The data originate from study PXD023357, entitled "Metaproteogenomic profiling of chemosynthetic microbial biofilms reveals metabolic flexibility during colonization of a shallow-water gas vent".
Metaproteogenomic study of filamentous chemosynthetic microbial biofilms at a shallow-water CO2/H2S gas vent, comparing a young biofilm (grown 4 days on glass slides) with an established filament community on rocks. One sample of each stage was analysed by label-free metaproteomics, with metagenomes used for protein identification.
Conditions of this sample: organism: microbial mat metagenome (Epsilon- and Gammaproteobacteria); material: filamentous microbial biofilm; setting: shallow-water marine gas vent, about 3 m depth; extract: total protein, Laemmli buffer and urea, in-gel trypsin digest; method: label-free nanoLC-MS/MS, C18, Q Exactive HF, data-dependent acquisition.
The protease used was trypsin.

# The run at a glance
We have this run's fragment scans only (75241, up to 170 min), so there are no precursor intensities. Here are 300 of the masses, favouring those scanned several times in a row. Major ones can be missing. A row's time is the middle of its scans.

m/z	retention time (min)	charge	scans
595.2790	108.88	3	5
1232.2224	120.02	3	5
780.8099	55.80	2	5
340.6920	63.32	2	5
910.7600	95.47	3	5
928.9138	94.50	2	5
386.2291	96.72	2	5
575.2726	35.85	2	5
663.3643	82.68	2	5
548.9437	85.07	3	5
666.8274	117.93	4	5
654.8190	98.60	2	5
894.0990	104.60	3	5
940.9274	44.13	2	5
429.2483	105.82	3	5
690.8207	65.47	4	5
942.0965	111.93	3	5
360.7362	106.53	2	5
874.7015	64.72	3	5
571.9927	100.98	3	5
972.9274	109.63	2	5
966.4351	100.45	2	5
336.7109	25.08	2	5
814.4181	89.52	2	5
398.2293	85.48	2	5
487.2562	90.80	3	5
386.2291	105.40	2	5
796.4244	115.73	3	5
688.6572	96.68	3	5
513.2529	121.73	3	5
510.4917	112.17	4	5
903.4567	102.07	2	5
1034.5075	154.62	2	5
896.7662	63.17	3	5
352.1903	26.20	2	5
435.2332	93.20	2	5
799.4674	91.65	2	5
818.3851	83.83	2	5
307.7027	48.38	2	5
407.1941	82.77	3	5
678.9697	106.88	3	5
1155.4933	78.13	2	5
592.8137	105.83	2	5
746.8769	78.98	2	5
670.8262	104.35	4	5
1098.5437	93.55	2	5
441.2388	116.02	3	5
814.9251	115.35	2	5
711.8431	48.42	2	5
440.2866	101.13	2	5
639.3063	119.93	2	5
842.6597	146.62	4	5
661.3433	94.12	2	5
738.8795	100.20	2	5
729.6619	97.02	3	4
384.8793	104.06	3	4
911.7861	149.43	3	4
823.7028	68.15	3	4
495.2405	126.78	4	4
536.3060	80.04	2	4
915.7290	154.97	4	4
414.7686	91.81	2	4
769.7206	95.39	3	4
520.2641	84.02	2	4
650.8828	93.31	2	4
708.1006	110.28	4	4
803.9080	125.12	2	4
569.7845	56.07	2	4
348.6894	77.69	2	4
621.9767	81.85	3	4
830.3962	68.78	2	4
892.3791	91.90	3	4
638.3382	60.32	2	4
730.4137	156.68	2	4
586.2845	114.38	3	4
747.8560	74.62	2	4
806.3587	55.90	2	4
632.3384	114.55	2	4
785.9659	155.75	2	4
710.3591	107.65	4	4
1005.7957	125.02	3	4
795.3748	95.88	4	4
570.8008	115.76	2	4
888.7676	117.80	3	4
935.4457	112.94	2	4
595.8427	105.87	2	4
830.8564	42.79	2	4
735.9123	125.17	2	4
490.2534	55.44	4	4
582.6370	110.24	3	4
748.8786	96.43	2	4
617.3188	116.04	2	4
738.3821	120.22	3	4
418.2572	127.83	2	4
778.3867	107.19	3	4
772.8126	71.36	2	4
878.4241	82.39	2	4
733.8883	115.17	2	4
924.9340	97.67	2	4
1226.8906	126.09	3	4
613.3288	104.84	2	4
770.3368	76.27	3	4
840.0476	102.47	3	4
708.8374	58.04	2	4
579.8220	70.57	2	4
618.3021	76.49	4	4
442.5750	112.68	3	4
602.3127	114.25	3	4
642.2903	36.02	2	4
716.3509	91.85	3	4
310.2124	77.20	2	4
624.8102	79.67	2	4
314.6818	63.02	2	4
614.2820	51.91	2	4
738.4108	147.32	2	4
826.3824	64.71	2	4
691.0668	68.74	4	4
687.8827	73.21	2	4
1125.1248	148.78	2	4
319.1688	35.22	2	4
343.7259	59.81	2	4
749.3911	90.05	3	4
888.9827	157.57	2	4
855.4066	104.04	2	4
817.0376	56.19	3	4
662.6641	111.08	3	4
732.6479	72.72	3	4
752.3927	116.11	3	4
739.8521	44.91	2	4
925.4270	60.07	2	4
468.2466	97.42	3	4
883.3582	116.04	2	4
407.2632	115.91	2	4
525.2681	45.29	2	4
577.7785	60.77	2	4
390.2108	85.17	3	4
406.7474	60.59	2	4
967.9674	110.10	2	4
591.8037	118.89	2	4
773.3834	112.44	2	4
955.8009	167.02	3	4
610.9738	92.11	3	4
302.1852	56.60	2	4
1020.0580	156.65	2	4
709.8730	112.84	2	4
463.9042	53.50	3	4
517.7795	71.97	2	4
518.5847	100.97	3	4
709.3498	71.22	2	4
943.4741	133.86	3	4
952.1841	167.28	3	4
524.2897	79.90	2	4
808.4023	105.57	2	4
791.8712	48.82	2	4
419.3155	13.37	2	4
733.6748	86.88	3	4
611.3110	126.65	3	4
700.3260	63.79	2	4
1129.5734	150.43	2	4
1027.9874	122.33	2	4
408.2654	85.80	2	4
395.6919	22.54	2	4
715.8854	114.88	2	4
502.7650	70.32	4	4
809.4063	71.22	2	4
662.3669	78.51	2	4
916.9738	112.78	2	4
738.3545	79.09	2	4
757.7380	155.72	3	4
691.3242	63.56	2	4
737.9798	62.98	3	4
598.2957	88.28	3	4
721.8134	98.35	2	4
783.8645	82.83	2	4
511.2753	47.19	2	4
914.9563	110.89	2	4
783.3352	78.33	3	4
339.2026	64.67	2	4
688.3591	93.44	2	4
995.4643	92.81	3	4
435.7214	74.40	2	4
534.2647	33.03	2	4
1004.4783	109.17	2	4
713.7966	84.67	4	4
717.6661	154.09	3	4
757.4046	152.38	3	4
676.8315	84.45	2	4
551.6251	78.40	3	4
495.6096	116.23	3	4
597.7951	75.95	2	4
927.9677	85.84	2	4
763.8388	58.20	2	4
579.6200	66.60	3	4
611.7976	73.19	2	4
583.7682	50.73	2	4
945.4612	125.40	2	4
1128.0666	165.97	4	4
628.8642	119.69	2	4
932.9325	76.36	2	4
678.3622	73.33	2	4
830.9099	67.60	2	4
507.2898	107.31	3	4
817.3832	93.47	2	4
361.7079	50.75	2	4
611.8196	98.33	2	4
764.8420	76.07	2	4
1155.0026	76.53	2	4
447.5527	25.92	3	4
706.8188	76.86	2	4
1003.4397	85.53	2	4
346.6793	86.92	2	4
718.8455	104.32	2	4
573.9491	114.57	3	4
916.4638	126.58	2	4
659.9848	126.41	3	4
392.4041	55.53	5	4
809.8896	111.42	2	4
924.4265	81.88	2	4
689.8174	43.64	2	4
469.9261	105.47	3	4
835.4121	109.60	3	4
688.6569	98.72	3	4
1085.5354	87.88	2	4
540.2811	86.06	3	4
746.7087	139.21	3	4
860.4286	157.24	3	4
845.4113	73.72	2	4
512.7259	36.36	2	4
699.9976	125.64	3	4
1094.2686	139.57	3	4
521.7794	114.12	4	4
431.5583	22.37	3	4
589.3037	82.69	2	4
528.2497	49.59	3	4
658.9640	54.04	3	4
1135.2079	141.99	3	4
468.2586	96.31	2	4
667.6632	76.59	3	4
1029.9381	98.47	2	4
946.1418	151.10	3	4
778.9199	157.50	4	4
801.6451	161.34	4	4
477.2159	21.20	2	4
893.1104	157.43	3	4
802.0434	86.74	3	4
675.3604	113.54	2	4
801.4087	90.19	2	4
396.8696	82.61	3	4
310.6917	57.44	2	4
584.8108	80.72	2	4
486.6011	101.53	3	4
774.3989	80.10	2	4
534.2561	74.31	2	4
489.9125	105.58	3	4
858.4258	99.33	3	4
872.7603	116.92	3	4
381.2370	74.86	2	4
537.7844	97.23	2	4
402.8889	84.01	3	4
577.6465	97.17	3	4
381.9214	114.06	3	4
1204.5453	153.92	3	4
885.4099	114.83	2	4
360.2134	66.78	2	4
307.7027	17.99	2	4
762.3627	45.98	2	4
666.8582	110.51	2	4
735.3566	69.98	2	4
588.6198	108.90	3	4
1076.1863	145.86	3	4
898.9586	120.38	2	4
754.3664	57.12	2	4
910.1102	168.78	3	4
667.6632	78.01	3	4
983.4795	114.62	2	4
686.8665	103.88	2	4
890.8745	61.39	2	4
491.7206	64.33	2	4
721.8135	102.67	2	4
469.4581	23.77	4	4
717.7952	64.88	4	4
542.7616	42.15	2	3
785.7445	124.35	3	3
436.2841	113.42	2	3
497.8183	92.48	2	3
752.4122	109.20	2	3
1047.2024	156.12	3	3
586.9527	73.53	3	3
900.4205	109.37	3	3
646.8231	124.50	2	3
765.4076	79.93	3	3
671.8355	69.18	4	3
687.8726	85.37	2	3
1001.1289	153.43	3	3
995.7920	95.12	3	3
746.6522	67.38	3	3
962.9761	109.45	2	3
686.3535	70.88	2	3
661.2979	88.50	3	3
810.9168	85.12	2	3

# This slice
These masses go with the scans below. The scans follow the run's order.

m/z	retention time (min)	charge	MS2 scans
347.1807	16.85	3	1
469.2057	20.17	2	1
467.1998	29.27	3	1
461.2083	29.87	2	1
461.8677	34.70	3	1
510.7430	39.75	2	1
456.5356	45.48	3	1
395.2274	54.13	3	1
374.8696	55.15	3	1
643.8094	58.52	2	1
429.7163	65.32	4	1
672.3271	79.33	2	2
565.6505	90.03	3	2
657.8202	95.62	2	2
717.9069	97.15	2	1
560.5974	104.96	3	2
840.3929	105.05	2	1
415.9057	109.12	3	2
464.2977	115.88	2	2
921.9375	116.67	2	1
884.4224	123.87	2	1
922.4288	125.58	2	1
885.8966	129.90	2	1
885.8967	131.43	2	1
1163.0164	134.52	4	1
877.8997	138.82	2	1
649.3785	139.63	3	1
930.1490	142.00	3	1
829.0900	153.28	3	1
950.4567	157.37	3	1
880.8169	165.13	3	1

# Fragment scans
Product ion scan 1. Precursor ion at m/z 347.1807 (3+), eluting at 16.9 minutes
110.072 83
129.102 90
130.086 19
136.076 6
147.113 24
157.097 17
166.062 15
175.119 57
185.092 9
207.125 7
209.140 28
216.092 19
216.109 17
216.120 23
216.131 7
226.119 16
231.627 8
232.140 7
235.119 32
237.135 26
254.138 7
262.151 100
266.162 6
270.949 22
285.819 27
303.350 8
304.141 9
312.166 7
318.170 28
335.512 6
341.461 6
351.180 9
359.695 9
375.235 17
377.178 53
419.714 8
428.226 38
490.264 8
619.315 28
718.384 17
Best candidate: SPHVNKDSR - 99%
Matched peaks:
110.072 → H immonium
157.097 → a2
175.119 → y1
185.092 → b2
207.125 → PH-CO internal
209.140 → HV-CO internal
235.119 → PH internal
237.135 → HV internal
262.151 → y2
285.819 → y7(3+)
304.141 → b3-H2O
318.170 → y8(3+)
351.180 → y6-NH3(2+)
359.695 → y6(2+)
377.178 → y3
419.714 → y7-NH3(2+)
428.226 → y7(2+)
619.315 → y5
718.384 → y6

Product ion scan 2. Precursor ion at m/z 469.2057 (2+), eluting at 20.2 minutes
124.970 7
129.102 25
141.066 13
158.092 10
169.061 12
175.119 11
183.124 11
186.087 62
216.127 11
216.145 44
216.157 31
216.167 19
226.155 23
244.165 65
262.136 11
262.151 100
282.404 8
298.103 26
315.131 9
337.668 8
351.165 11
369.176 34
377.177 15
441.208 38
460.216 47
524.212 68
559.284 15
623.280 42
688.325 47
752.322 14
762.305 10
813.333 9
Best candidate: ANEVM(+15.99)DSR - 99%
Matched peaks:
158.092 → a2
169.061 → b2-NH3
175.119 → y1
186.087 → b2
262.151 → y2
298.103 → b3-NH3
315.131 → b3
377.177 → y3
460.216 → y4-CH4SO
524.212 → y4
559.284 → y5-CH4SO
623.280 → y5
688.325 → y6-CH4SO
752.322 → y6

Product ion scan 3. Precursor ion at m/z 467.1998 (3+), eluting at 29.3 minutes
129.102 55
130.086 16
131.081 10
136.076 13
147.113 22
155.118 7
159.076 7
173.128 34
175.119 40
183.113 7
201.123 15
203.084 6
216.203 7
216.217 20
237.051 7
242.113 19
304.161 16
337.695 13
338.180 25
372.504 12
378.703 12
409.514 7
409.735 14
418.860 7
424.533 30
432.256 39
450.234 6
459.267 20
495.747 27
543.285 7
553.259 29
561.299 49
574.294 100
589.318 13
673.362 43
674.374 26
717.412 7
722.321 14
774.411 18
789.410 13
Best candidate: M(+15.99)M(+15.99)DSNDLEKER - 99%
Matched peaks:
175.119 → y1
304.161 → y2
337.695 → y5(2+)
432.256 → y3
495.747 → y8(2+)
543.285 → y4-H2O
553.259 → y9(2+)
561.299 → y4
789.410 → y6

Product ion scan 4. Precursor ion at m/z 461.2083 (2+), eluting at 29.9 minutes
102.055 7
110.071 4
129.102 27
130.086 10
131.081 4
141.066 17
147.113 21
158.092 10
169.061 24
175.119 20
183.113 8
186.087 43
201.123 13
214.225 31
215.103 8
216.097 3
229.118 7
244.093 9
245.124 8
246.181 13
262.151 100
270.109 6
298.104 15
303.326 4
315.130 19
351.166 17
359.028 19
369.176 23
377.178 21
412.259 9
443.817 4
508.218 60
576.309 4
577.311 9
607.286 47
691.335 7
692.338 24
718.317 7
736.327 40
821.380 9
Compared with scan 2, the neutral mass is about 15.99 Da lighter. The peaks in common include that scan's b2, b3, y1, y2 and y3. Shifted by that mass: that scan's y4 to 508.218, y5 to 607.286, y6 to 736.327.
Best candidate: ANEVMDSR - 99%
Matched peaks:
102.055 → E immonium
158.092 → a2
169.061 → b2-NH3
175.119 → y1
186.087 → b2
201.123 → EV-CO internal
216.097 → NE-CO internal
229.118 → EV internal
244.093 → NE internal
245.124 → y2-NH3
262.151 → y2
298.104 → b3-NH3
315.130 → b3
377.178 → y3
508.218 → y4
607.286 → y5
718.317 → y6-H2O
736.327 → y6

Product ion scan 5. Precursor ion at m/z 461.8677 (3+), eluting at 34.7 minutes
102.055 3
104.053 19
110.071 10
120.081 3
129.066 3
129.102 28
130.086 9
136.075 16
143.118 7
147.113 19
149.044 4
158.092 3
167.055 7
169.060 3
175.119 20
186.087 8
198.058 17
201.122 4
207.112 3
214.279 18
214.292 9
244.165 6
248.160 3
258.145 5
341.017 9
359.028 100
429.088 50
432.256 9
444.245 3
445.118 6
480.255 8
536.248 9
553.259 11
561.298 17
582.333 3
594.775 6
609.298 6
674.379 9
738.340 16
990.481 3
Compared with scan 3, this peptide measures about 16.00 Da lighter. The peaks in common include scan 3's y1, y3, y4 and y9(2+).
Best candidate: M(+15.99)MDSNDLEKER - 65%; else MM(+15.99)DSNDLEKER - 35%
Localization is not certain.
Matched peaks (best match):
102.055 → E immonium
104.053 → M immonium
158.092 → y1-NH3
175.119 → y1
432.256 → y3
553.259 → y9(2+)
561.298 → y4
674.379 → y5
990.481 → y8

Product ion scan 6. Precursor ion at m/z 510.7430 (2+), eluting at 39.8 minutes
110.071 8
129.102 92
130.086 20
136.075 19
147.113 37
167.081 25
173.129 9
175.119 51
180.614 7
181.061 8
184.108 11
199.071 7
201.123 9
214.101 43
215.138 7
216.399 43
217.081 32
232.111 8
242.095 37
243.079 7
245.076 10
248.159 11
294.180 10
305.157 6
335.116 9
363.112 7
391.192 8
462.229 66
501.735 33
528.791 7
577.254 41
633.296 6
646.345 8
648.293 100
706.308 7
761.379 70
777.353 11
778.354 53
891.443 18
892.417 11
Best candidate: QMIADASER - 99%
Matched peaks:
175.119 → y1
199.071 → SE-H2O internal
217.081 → SE internal
232.111 → a2
242.095 → b2-H2O
243.079 → b2-NH3
391.192 → y3
462.229 → y4
501.735 → precursor-H2O(2+)
577.254 → y5
648.293 → y6
761.379 → y7
892.417 → y8

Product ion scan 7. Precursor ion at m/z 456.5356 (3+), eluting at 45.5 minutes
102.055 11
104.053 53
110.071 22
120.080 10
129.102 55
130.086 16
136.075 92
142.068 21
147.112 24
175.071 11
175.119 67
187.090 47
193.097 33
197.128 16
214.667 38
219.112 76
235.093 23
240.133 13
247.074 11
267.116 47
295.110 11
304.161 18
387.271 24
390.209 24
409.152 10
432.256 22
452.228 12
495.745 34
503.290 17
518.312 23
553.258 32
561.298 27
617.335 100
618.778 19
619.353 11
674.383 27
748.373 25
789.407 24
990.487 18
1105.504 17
Compared with scan 3, this peptide measures about 31.99 Da lighter. Recurring here: scan 3's y1, y2, y3, y4, y6, y8(2+) and y9(2+).
Best candidate: MMDSNDLEKER - 99%
Matched peaks:
102.055 → E immonium
104.053 → M immonium
175.119 → y1
235.093 → a2
304.161 → y2
432.256 → y3
452.228 → y7(2+)
495.745 → y8(2+)
553.258 → y9(2+)
561.298 → y4
618.778 → y10(2+)
674.383 → y5
789.407 → y6
990.487 → y8
1105.504 → y9

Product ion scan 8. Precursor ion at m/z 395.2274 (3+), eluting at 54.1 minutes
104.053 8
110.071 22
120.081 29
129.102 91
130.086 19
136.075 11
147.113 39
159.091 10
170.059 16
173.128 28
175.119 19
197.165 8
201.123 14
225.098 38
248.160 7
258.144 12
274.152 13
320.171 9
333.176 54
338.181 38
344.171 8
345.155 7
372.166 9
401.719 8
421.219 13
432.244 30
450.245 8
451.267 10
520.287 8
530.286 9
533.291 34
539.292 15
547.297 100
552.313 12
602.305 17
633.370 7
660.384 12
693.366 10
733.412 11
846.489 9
Best candidate: unidentified

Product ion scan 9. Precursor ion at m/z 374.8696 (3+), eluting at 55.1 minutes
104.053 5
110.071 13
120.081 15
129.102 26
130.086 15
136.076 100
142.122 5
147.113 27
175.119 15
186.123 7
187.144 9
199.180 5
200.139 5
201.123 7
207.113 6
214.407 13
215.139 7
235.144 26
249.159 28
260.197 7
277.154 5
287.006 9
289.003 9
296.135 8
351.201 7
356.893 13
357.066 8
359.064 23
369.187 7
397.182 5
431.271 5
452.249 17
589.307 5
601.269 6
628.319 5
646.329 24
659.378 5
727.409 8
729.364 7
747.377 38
Best candidate: VYLTGHTGFK - 99%
Matched peaks:
110.071 → H immonium
120.081 → F immonium
129.102 → y1-H2O
130.086 → y1-NH3
136.076 → Y immonium
147.113 → y1
187.144 → LT-CO internal
215.139 → LT internal
235.144 → a2
277.154 → y2-NH3
296.135 → TGH internal
351.201 → y3
397.182 → TGHT internal
452.249 → y4
589.307 → y5
628.319 → y6-H2O
646.329 → y6
729.364 → y7-H2O
747.377 → y7

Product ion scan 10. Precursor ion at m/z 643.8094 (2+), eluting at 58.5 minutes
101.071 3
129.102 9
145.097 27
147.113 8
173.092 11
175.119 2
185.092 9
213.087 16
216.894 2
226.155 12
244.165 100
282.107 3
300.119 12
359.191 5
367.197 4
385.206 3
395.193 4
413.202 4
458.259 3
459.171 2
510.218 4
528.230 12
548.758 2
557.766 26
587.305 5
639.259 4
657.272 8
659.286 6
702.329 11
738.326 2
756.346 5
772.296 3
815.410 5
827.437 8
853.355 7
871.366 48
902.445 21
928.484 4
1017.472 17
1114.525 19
Best candidate: TAPDSLDEVDPK - 99%
Matched peaks:
129.102 → y1-H2O
145.097 → a2
147.113 → y1
173.092 → b2
185.092 → PD-CO internal
213.087 → PD internal
226.155 → y2-H2O
244.165 → y2
282.107 → PDS-H2O internal
300.119 → PDS internal
359.191 → y3
413.202 → PDSL internal
458.259 → y4
459.171 → DEVD internal
528.230 → PDSLD internal
548.758 → y10-H2O(2+)
557.766 → y10(2+)
587.305 → y5
657.272 → PDSLDE internal
702.329 → y6
815.410 → y7
902.445 → y8
1017.472 → y9
1114.525 → y10

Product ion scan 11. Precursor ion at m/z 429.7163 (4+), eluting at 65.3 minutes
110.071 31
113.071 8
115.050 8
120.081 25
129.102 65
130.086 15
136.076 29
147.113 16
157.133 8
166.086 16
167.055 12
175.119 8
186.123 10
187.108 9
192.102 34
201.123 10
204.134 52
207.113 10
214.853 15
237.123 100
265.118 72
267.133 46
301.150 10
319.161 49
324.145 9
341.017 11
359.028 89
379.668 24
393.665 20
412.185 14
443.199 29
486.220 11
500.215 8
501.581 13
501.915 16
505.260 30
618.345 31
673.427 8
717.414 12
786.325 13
Best candidate: GGVGMHHWHVISVN(+0.98)GK - 99%
Matched peaks:
110.071 → H immonium
115.050 → b2
129.102 → y1-H2O
130.086 → y1-NH3
147.113 → y1
186.123 → a3
187.108 → y2-NH3
204.134 → y2
301.150 → y3-H2O
319.161 → y3
501.581 → y13(3+)
501.915 → y13(3+) M+1
505.260 → y5
618.345 → y6
717.414 → y7

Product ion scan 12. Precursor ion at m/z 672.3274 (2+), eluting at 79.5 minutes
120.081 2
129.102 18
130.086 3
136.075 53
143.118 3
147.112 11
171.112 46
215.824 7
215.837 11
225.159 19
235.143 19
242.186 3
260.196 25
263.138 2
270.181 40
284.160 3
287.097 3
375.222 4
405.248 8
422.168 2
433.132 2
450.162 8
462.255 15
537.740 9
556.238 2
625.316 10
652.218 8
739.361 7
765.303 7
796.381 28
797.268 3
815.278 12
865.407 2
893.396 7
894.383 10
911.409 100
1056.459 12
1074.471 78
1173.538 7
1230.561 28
Best candidate: IGVYN(+0.98)GNYSDLK - 99%
Matched peaks:
129.102 → y1-H2O
130.086 → y1-NH3
136.075 → Y immonium
143.118 → a2
147.112 → y1
171.112 → b2
235.143 → VY-CO internal
242.186 → a3
260.196 → y2
263.138 → VY internal
270.181 → b3
287.097 → N(+0.98)GN internal
375.222 → y3
422.168 → GNYS internal
450.162 → YN(+0.98)GN internal
462.255 → y4
537.740 → y9(2+)
625.316 → y5
739.361 → y6
796.381 → y7
893.396 → y8-H2O
894.383 → y8-NH3
911.409 → y8
1056.459 → y9-H2O
1074.471 → y9
1173.538 → y10
1230.561 → y11

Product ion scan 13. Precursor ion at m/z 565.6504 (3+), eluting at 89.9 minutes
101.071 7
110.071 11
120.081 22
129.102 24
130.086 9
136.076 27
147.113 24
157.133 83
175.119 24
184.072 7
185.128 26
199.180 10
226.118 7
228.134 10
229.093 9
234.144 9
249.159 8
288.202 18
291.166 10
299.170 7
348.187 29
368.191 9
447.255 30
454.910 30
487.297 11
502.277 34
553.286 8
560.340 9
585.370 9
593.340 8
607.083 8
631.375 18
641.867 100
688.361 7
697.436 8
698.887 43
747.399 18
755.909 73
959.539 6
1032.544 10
Best candidate: ALNNPARPMVAIVGGSK - 99%
Matched peaks:
129.102 → y1-H2O
130.086 → y1-NH3
147.113 → y1
157.133 → a2
185.128 → b2
228.134 → LN internal
229.093 → NN internal
234.144 → y2
291.166 → y3
299.170 → b3
348.187 → y4
447.255 → y5
553.286 → PARPM internal
560.340 → y6
593.340 → y12(2+)
631.375 → y7
641.867 → y13(2+)
698.887 → y14(2+)
747.399 → y15-NH3(2+)
755.909 → y15(2+)

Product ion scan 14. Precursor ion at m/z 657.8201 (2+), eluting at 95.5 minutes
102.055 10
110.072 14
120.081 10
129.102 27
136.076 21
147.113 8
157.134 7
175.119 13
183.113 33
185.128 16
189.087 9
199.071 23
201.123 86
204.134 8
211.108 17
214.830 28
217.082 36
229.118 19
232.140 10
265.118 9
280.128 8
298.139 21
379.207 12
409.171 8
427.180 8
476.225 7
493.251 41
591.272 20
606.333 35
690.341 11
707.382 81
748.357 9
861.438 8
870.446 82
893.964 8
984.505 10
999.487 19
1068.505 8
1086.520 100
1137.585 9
Best candidate: EVSEYTINFGR - 99%
Matched peaks:
102.055 → a1
120.081 → F immonium
136.076 → Y immonium
175.119 → y1
189.087 → SE-CO internal
199.071 → SE-H2O internal
201.123 → a2
211.108 → b2-H2O
217.082 → SE internal
229.118 → b2
232.140 → y2
265.118 → YT internal
298.139 → b3-H2O
379.207 → y3
427.180 → b4-H2O
476.225 → y4-NH3
493.251 → y4
606.333 → y5
707.382 → y6
870.446 → y7
999.487 → y8
1068.505 → y9-H2O
1086.520 → y9

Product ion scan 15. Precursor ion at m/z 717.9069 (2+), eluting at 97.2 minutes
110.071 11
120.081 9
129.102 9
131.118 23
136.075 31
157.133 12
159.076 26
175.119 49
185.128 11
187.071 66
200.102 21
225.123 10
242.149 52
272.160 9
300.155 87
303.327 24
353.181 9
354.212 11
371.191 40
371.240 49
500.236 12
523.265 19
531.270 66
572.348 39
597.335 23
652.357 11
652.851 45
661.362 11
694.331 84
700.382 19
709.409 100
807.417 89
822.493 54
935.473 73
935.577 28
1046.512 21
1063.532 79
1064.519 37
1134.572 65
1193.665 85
Best candidate: LQQ(+0.98)ELLHNVALR - 99%
Matched peaks:
110.071 → H immonium
175.119 → y1
225.123 → b2-NH3
242.149 → b2
353.181 → b3-H2O
371.191 → b3
500.236 → b4
572.348 → y5
597.335 → y10(2+)
652.357 → y11-H2O(2+)
652.851 → y11-NH3(2+)
661.362 → y11(2+)
709.409 → y6
822.493 → y7
935.577 → y8
1193.665 → y10

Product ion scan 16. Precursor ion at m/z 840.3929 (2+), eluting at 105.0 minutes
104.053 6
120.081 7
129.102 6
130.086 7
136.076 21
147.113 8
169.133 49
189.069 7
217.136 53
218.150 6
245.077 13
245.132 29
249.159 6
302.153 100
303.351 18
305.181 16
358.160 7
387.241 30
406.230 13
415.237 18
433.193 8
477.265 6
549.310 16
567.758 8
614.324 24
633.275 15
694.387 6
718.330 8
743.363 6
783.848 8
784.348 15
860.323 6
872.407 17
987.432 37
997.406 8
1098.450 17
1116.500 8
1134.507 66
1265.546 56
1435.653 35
Best candidate: unknown

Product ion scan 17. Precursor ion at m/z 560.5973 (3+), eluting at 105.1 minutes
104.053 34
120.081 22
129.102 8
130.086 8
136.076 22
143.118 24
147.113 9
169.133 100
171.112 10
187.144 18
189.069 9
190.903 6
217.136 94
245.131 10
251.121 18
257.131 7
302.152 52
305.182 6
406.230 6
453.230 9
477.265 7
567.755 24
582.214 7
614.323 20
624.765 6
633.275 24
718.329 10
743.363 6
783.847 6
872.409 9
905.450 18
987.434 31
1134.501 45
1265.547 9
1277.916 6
Best candidate: no reliable match

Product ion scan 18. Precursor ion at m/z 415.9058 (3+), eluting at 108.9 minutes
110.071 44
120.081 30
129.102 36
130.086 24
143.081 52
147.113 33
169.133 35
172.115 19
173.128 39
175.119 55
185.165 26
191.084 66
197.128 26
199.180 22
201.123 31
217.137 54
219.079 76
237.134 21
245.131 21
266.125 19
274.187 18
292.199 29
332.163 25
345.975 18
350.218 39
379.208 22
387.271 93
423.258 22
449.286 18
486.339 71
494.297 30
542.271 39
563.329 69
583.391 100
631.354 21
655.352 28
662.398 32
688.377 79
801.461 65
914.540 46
Best candidate: LSMILGHAYLK - 50%; else ISMILGHAYLK - 50%
The I/L forms fit the peaks equally well.
Matched peaks (best match):
110.071 → H immonium
129.102 → y1-H2O
130.086 → y1-NH3
147.113 → y1
173.128 → a2
201.123 → b2
266.125 → GHA internal
332.163 → b3
379.208 → LGHA internal
423.258 → y3
494.297 → y4
631.354 → y5
688.377 → y6
801.461 → y7
914.540 → y8

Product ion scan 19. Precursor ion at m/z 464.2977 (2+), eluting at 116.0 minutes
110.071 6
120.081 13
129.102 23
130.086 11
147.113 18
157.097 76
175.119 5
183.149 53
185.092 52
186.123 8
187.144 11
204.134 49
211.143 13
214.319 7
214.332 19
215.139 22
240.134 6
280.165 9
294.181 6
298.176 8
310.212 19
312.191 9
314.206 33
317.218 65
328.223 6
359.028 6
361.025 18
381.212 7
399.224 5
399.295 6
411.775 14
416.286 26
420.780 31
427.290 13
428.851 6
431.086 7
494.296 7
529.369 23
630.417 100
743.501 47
Best candidate: SPLTIVLGK - 50%; else SPLTLVLGK - 50%
The I/L forms fit the peaks equally well.
Matched peaks (best match):
129.102 → y1-H2O
130.086 → y1-NH3
147.113 → y1
157.097 → a2
183.149 → PL-CO internal
185.092 → b2
186.123 → y2-H2O
187.144 → LT-CO internal
204.134 → y2
211.143 → PL internal
215.139 → LT internal
280.165 → b3-H2O
294.181 → PLT-H2O internal
298.176 → b3
310.212 → LTI-H2O internal
312.191 → PLT internal
314.206 → TIV internal
317.218 → y3
328.223 → LTI internal
381.212 → b4-H2O
399.224 → b4
411.775 → y8-H2O(2+)
416.286 → y4
420.780 → y8(2+)
427.290 → LTIV internal
494.296 → b5-H2O
529.369 → y5
630.417 → y6
743.501 → y7

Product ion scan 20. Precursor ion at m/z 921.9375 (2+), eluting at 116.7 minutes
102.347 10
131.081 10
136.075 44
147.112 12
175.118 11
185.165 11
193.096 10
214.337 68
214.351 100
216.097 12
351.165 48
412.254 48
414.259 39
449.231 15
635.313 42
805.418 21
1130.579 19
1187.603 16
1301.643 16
Best candidate: SAGYYNGPIDGIWGSASK - 90%
Matched peaks:
131.081 → a2
136.075 → Y immonium
147.112 → y1
216.097 → b3
449.231 → y5
635.313 → y6
805.418 → y8
1130.579 → y11
1187.603 → y12
1301.643 → y13

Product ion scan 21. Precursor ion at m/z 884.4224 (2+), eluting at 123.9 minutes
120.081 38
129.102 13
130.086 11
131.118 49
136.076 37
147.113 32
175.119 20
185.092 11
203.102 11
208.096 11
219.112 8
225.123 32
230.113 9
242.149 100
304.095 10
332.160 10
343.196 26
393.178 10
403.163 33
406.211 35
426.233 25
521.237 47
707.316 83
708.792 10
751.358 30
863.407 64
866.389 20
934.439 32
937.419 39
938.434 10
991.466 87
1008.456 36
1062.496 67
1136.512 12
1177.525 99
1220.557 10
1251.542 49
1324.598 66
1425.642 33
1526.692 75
Best candidate: LQTTFDAGAGVWDC(+57.02)VK - 99%
Matched peaks:
120.081 → F immonium
129.102 → y1-H2O
130.086 → y1-NH3
147.113 → y1
185.092 → TT-H2O internal
203.102 → TT internal
225.123 → b2-NH3
230.113 → QT internal
242.149 → b2
343.196 → b3
406.211 → y3
426.233 → b4-H2O
521.237 → y4
707.316 → y5
863.407 → y7
934.439 → y8
991.466 → y9
1062.496 → y10
1177.525 → y11
1324.598 → y12
1425.642 → y13
1526.692 → y14

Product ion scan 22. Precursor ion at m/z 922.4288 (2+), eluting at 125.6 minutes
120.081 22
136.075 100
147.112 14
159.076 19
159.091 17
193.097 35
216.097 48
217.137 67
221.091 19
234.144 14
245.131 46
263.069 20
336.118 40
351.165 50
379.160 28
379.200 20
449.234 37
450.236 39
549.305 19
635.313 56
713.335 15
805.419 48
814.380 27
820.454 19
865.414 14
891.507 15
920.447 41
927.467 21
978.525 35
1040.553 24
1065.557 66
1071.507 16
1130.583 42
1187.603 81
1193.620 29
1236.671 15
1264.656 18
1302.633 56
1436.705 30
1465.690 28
Against scan 20, this peptide measures about 0.98 Da heavier. Recurring here: scan 20's b3, y1, y5, y6, y8, y11 and y12. Moved by the same mass: that scan's y13 to 1302.633.
Best candidate: SAGYYN(+0.98)GPIDGIWGSASK - 99%
Matched peaks:
136.075 → Y immonium
147.112 → y1
159.076 → b2
159.091 → W immonium
193.097 → GY-CO internal
216.097 → b3
221.091 → GY internal
234.144 → y2
336.118 → YN(+0.98)G internal
351.165 → a4
379.160 → b4
449.234 → y5
635.313 → y6
805.419 → y8
920.447 → y9
1130.583 → y11
1187.603 → y12
1302.633 → y13
1465.690 → y14

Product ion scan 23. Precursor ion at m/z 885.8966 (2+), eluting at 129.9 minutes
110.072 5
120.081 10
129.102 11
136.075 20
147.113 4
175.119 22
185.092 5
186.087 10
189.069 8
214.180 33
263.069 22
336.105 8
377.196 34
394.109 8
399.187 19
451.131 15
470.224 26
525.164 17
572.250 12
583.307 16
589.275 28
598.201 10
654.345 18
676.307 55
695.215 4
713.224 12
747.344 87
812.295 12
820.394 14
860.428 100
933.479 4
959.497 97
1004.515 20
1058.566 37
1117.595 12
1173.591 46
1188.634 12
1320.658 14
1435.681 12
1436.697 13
Best candidate: GMM(+15.99)DFDVVIASPDAMR - 95%
Matched peaks:
120.081 → F immonium
175.119 → y1
185.092 → SP internal
189.069 → b2
263.069 → M(+15.99)D internal
336.105 → b3
377.196 → y3
394.109 → MM(+15.99)D internal
451.131 → b4
525.164 → M(+15.99)DFD internal
572.250 → y5-NH3
589.275 → y5
598.201 → b5
676.307 → y6
695.215 → b6-H2O
713.224 → b6
747.344 → y7
812.295 → b7
860.428 → y8
959.497 → y9
1058.566 → y10
1173.591 → y11
1320.658 → y12
1435.681 → y13

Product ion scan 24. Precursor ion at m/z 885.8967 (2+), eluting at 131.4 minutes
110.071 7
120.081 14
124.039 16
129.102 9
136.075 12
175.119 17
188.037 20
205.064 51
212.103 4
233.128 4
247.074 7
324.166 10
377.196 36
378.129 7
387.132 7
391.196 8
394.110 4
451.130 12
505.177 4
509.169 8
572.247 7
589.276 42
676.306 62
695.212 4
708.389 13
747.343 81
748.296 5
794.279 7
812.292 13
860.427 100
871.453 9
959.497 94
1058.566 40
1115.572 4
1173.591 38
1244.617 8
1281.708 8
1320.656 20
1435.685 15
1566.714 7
The same precursor as scan 23, but 2 min later. A modification may sit on another residue here, which would move the fragments between the two sites. Shared peaks include that scan's y6, y7, y8, y9, y10, y11, y12 and y13.
Best candidate: GM(+15.99)MDFDVVIASPDAMR - 99%
Matched peaks:
120.081 → F immonium
175.119 → y1
205.064 → b2
247.074 → MD internal
377.196 → y3
378.129 → DFD internal
387.132 → b4-CH4SO
394.110 → M(+15.99)MD internal
451.130 → b4
509.169 → MDFD internal
572.247 → y5-NH3
589.276 → y5
676.306 → y6
695.212 → b6-H2O
747.343 → y7
748.296 → b7-CH4SO
794.279 → b7-H2O
812.292 → b7
860.427 → y8
959.497 → y9
1058.566 → y10
1173.591 → y11
1320.656 → y12
1435.685 → y13
1566.714 → y14

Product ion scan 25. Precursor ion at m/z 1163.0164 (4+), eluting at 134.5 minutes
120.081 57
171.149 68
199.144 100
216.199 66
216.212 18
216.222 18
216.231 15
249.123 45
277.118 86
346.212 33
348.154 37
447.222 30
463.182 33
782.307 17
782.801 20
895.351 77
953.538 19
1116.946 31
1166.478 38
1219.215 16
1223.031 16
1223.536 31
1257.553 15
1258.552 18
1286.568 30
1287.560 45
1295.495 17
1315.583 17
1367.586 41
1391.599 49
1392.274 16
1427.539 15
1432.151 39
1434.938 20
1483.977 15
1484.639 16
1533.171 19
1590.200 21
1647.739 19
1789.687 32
Best candidate: VVFEADESDESFLNSN(+0.98)PHLAIVTNVEPEHMEYYEYDEER selected as M+2 - 70%; else VVFEADESDESFLN(+0.98)SNPHLAIVTNVEPEHMEYYEYDEER selected as M+2 - 20%; else anything else - 10%
Matched peaks (best match):
120.081 → F immonium
171.149 → a2
199.144 → b2
249.123 → FE-CO internal
277.118 → FE internal
346.212 → b3
348.154 → FEA internal
447.222 → VFEA internal
463.182 → FEAD internal
782.307 → y11(2+)
895.351 → y13(2+)
1116.946 → y17(2+)
1166.478 → y8
1219.215 → y30(3+)
1223.031 → y19(2+)
1223.536 → y19(2+) M+1
1257.553 → y31(3+)
1258.552 → y20(2+)
1286.568 → y32(3+)
1295.495 → y9
1391.599 → y35(3+)
1432.151 → y23(2+)
1533.171 → y25(2+)
1590.200 → y26(2+)
1789.687 → y13

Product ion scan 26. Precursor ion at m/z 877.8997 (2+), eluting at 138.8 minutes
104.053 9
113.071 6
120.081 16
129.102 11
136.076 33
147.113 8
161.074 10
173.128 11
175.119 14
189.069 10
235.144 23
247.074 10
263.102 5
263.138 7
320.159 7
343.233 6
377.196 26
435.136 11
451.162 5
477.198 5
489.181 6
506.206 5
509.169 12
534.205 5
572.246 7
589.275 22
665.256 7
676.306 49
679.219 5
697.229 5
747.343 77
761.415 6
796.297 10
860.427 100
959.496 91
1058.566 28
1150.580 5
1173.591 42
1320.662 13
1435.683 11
Against scan 23, the neutral mass is about 15.99 Da lighter. Shared peaks include that scan's y6, y7, y8, y9, y10, y11, y12 and y13. Shifted by that mass: that scan's b4 to 435.136, b6 to 697.229, b7 to 796.297.
Best candidate: GMMDFDVVIASPDAMR - 99%
Matched peaks:
104.053 → M immonium
120.081 → F immonium
161.074 → a2
175.119 → y1
189.069 → b2
247.074 → MD internal
263.102 → DF internal
377.196 → y3
435.136 → b4
477.198 → DFDV internal
509.169 → MDFD internal
572.246 → y5-NH3
589.275 → y5
676.306 → y6
679.219 → b6-H2O
697.229 → b6
747.343 → y7
796.297 → b7
860.427 → y8
959.496 → y9
1058.566 → y10
1173.591 → y11
1320.662 → y12
1435.683 → y13

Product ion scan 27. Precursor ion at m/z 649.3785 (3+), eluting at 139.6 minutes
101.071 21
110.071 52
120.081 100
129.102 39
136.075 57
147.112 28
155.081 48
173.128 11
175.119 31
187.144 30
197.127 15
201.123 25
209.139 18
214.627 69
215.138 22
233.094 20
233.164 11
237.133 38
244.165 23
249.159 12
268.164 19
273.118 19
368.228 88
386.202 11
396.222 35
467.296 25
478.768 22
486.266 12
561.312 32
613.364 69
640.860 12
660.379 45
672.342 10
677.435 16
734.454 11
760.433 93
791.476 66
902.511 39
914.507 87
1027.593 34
Best candidate: KVNSAIFPGLQGGPLVHVI - 99%
Matched peaks:
101.071 → Q immonium
110.071 → H immonium
120.081 → F immonium
155.081 → PG internal
209.139 → VH-CO internal
237.133 → VH internal
268.164 → PGL internal
273.118 → NSA internal
368.228 → y3
386.202 → NSAI internal
396.222 → PGLQ internal
467.296 → y4
613.364 → b6
677.435 → y6
734.454 → y7
760.433 → b7
791.476 → y8
902.511 → y9-NH3
914.507 → b9
1027.593 → b10

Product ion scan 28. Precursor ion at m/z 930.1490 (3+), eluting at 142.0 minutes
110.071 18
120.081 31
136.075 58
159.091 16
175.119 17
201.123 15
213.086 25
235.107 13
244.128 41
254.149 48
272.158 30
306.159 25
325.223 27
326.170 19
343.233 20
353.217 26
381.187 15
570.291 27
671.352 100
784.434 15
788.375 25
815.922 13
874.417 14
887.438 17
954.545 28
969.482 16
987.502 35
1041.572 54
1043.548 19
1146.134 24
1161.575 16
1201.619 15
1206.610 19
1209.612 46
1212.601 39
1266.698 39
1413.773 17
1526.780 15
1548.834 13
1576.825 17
Best candidate: IGTVPIYDRGEVIYPDIVMIYHPQ - 90%
Matched peaks:
110.071 → H immonium
136.075 → Y immonium
244.128 → y2
254.149 → b3-H2O
272.158 → b3
326.170 → PDI internal
353.217 → b4-H2O
381.187 → y3
788.375 → y6
887.438 → y7
1201.619 → b11
1209.612 → y20(2+)
1212.601 → y10
1413.773 → b13
1548.834 → a14
1576.825 → b14

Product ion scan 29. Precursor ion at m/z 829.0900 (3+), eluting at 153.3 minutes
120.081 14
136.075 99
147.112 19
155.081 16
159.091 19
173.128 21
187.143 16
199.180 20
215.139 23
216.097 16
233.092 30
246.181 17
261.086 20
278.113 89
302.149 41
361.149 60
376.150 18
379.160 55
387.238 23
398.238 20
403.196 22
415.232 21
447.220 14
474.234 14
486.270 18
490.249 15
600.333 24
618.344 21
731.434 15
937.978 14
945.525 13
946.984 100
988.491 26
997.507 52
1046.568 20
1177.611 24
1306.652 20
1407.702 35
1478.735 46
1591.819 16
Best candidate: YNTITPGFIATEMTDVLKDEVK - 99%
Matched peaks:
120.081 → F immonium
136.075 → Y immonium
147.112 → y1
155.081 → PG internal
187.143 → TI-CO internal
215.139 → TI internal
216.097 → NT internal
246.181 → y2
261.086 → b2-NH3
278.113 → b2
302.149 → PGF internal
361.149 → b3-H2O
379.160 → b3
403.196 → TPGF internal
415.232 → PGFI internal
474.234 → b4-H2O
486.270 → PGFIA internal
490.249 → y4
600.333 → y5-H2O
618.344 → y5
731.434 → y6
937.978 → y17-H2O(2+)
945.525 → y8
946.984 → y17(2+)
997.507 → y18(2+)
1046.568 → y9
1177.611 → y10
1306.652 → y11
1407.702 → y12
1478.735 → y13
1591.819 → y14

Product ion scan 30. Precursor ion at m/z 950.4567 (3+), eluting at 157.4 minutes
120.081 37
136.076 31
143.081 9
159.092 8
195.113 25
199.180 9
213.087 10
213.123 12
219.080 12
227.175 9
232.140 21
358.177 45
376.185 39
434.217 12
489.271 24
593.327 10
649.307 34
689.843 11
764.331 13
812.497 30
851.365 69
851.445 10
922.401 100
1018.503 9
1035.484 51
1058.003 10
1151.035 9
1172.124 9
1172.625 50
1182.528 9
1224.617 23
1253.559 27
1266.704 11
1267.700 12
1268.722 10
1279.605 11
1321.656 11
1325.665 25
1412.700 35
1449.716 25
Best candidate: ETIAAEDILHDLGAFSMIASDSQAMGR - 90%
Matched peaks:
120.081 → F immonium
143.081 → AA internal
199.180 → IL-CO internal
213.087 → b2-H2O
219.080 → SM internal
227.175 → IL internal
232.140 → y2
434.217 → y4
649.307 → y6
689.843 → b13(2+)
764.331 → y7
851.365 → y8
922.401 → y9
1035.484 → y10
1253.559 → y12
1321.656 → b12
1449.716 → b14

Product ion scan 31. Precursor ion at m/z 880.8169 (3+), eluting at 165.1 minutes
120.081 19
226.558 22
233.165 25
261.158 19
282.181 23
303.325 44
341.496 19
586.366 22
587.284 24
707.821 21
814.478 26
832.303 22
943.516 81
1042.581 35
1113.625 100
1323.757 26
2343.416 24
Best candidate: FLLLDEPFAGVDPIAVEDIQGIIR - 90%
Matched peaks:
120.081 → F immonium
233.165 → a2
261.158 → b2
282.181 → PIA internal
586.366 → y5
587.284 → PFAGVD internal
814.478 → y7
943.516 → y8
1042.581 → y9
1113.625 → y10
1323.757 → y12

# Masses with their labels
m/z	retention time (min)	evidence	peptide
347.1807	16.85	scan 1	SPHVNKDSR
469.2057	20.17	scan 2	ANEVM(+15.99)DSR
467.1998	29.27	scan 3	M(+15.99)M(+15.99)DSNDLEKER
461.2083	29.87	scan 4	ANEVMDSR
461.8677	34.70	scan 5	M(+15.99)MDSNDLEKER (site uncertain)
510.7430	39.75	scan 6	QMIADASER
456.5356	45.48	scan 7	MMDSNDLEKER
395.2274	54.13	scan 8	unknown
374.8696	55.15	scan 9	VYLTGHTGFK
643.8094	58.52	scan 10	TAPDSLDEVDPK
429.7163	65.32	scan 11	GGVGMHHWHVISVN(+0.98)GK
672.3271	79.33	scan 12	IGVYN(+0.98)GNYSDLK
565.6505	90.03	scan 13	ALNNPARPMVAIVGGSK
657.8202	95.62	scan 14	EVSEYTINFGR
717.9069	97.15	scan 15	LQQ(+0.98)ELLHNVALR
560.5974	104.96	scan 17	unknown
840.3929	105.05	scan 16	unknown
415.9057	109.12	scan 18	LSMILGHAYLK (I or L uncertain)
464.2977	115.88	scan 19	SPLTIVLGK (I or L uncertain)
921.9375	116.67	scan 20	SAGYYNGPIDGIWGSASK
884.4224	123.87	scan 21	LQTTFDAGAGVWDC(+57.02)VK
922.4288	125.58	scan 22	SAGYYN(+0.98)GPIDGIWGSASK
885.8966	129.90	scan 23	GMM(+15.99)DFDVVIASPDAMR
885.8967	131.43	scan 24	GM(+15.99)MDFDVVIASPDAMR
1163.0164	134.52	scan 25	VVFEADESDESFLNSN(+0.98)PHLAIVTNVEPEHMEYYEYDEER selected as M+2 (uncertain)
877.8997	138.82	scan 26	GMMDFDVVIASPDAMR
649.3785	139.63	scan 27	KVNSAIFPGLQGGPLVHVI
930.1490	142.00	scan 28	IGTVPIYDRGEVIYPDIVMIYHPQ
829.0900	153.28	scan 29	YNTITPGFIATEMTDVLKDEVK
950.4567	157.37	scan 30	ETIAAEDILHDLGAFSMIASDSQAMGR
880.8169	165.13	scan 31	FLLLDEPFAGVDPIAVEDIQGIIR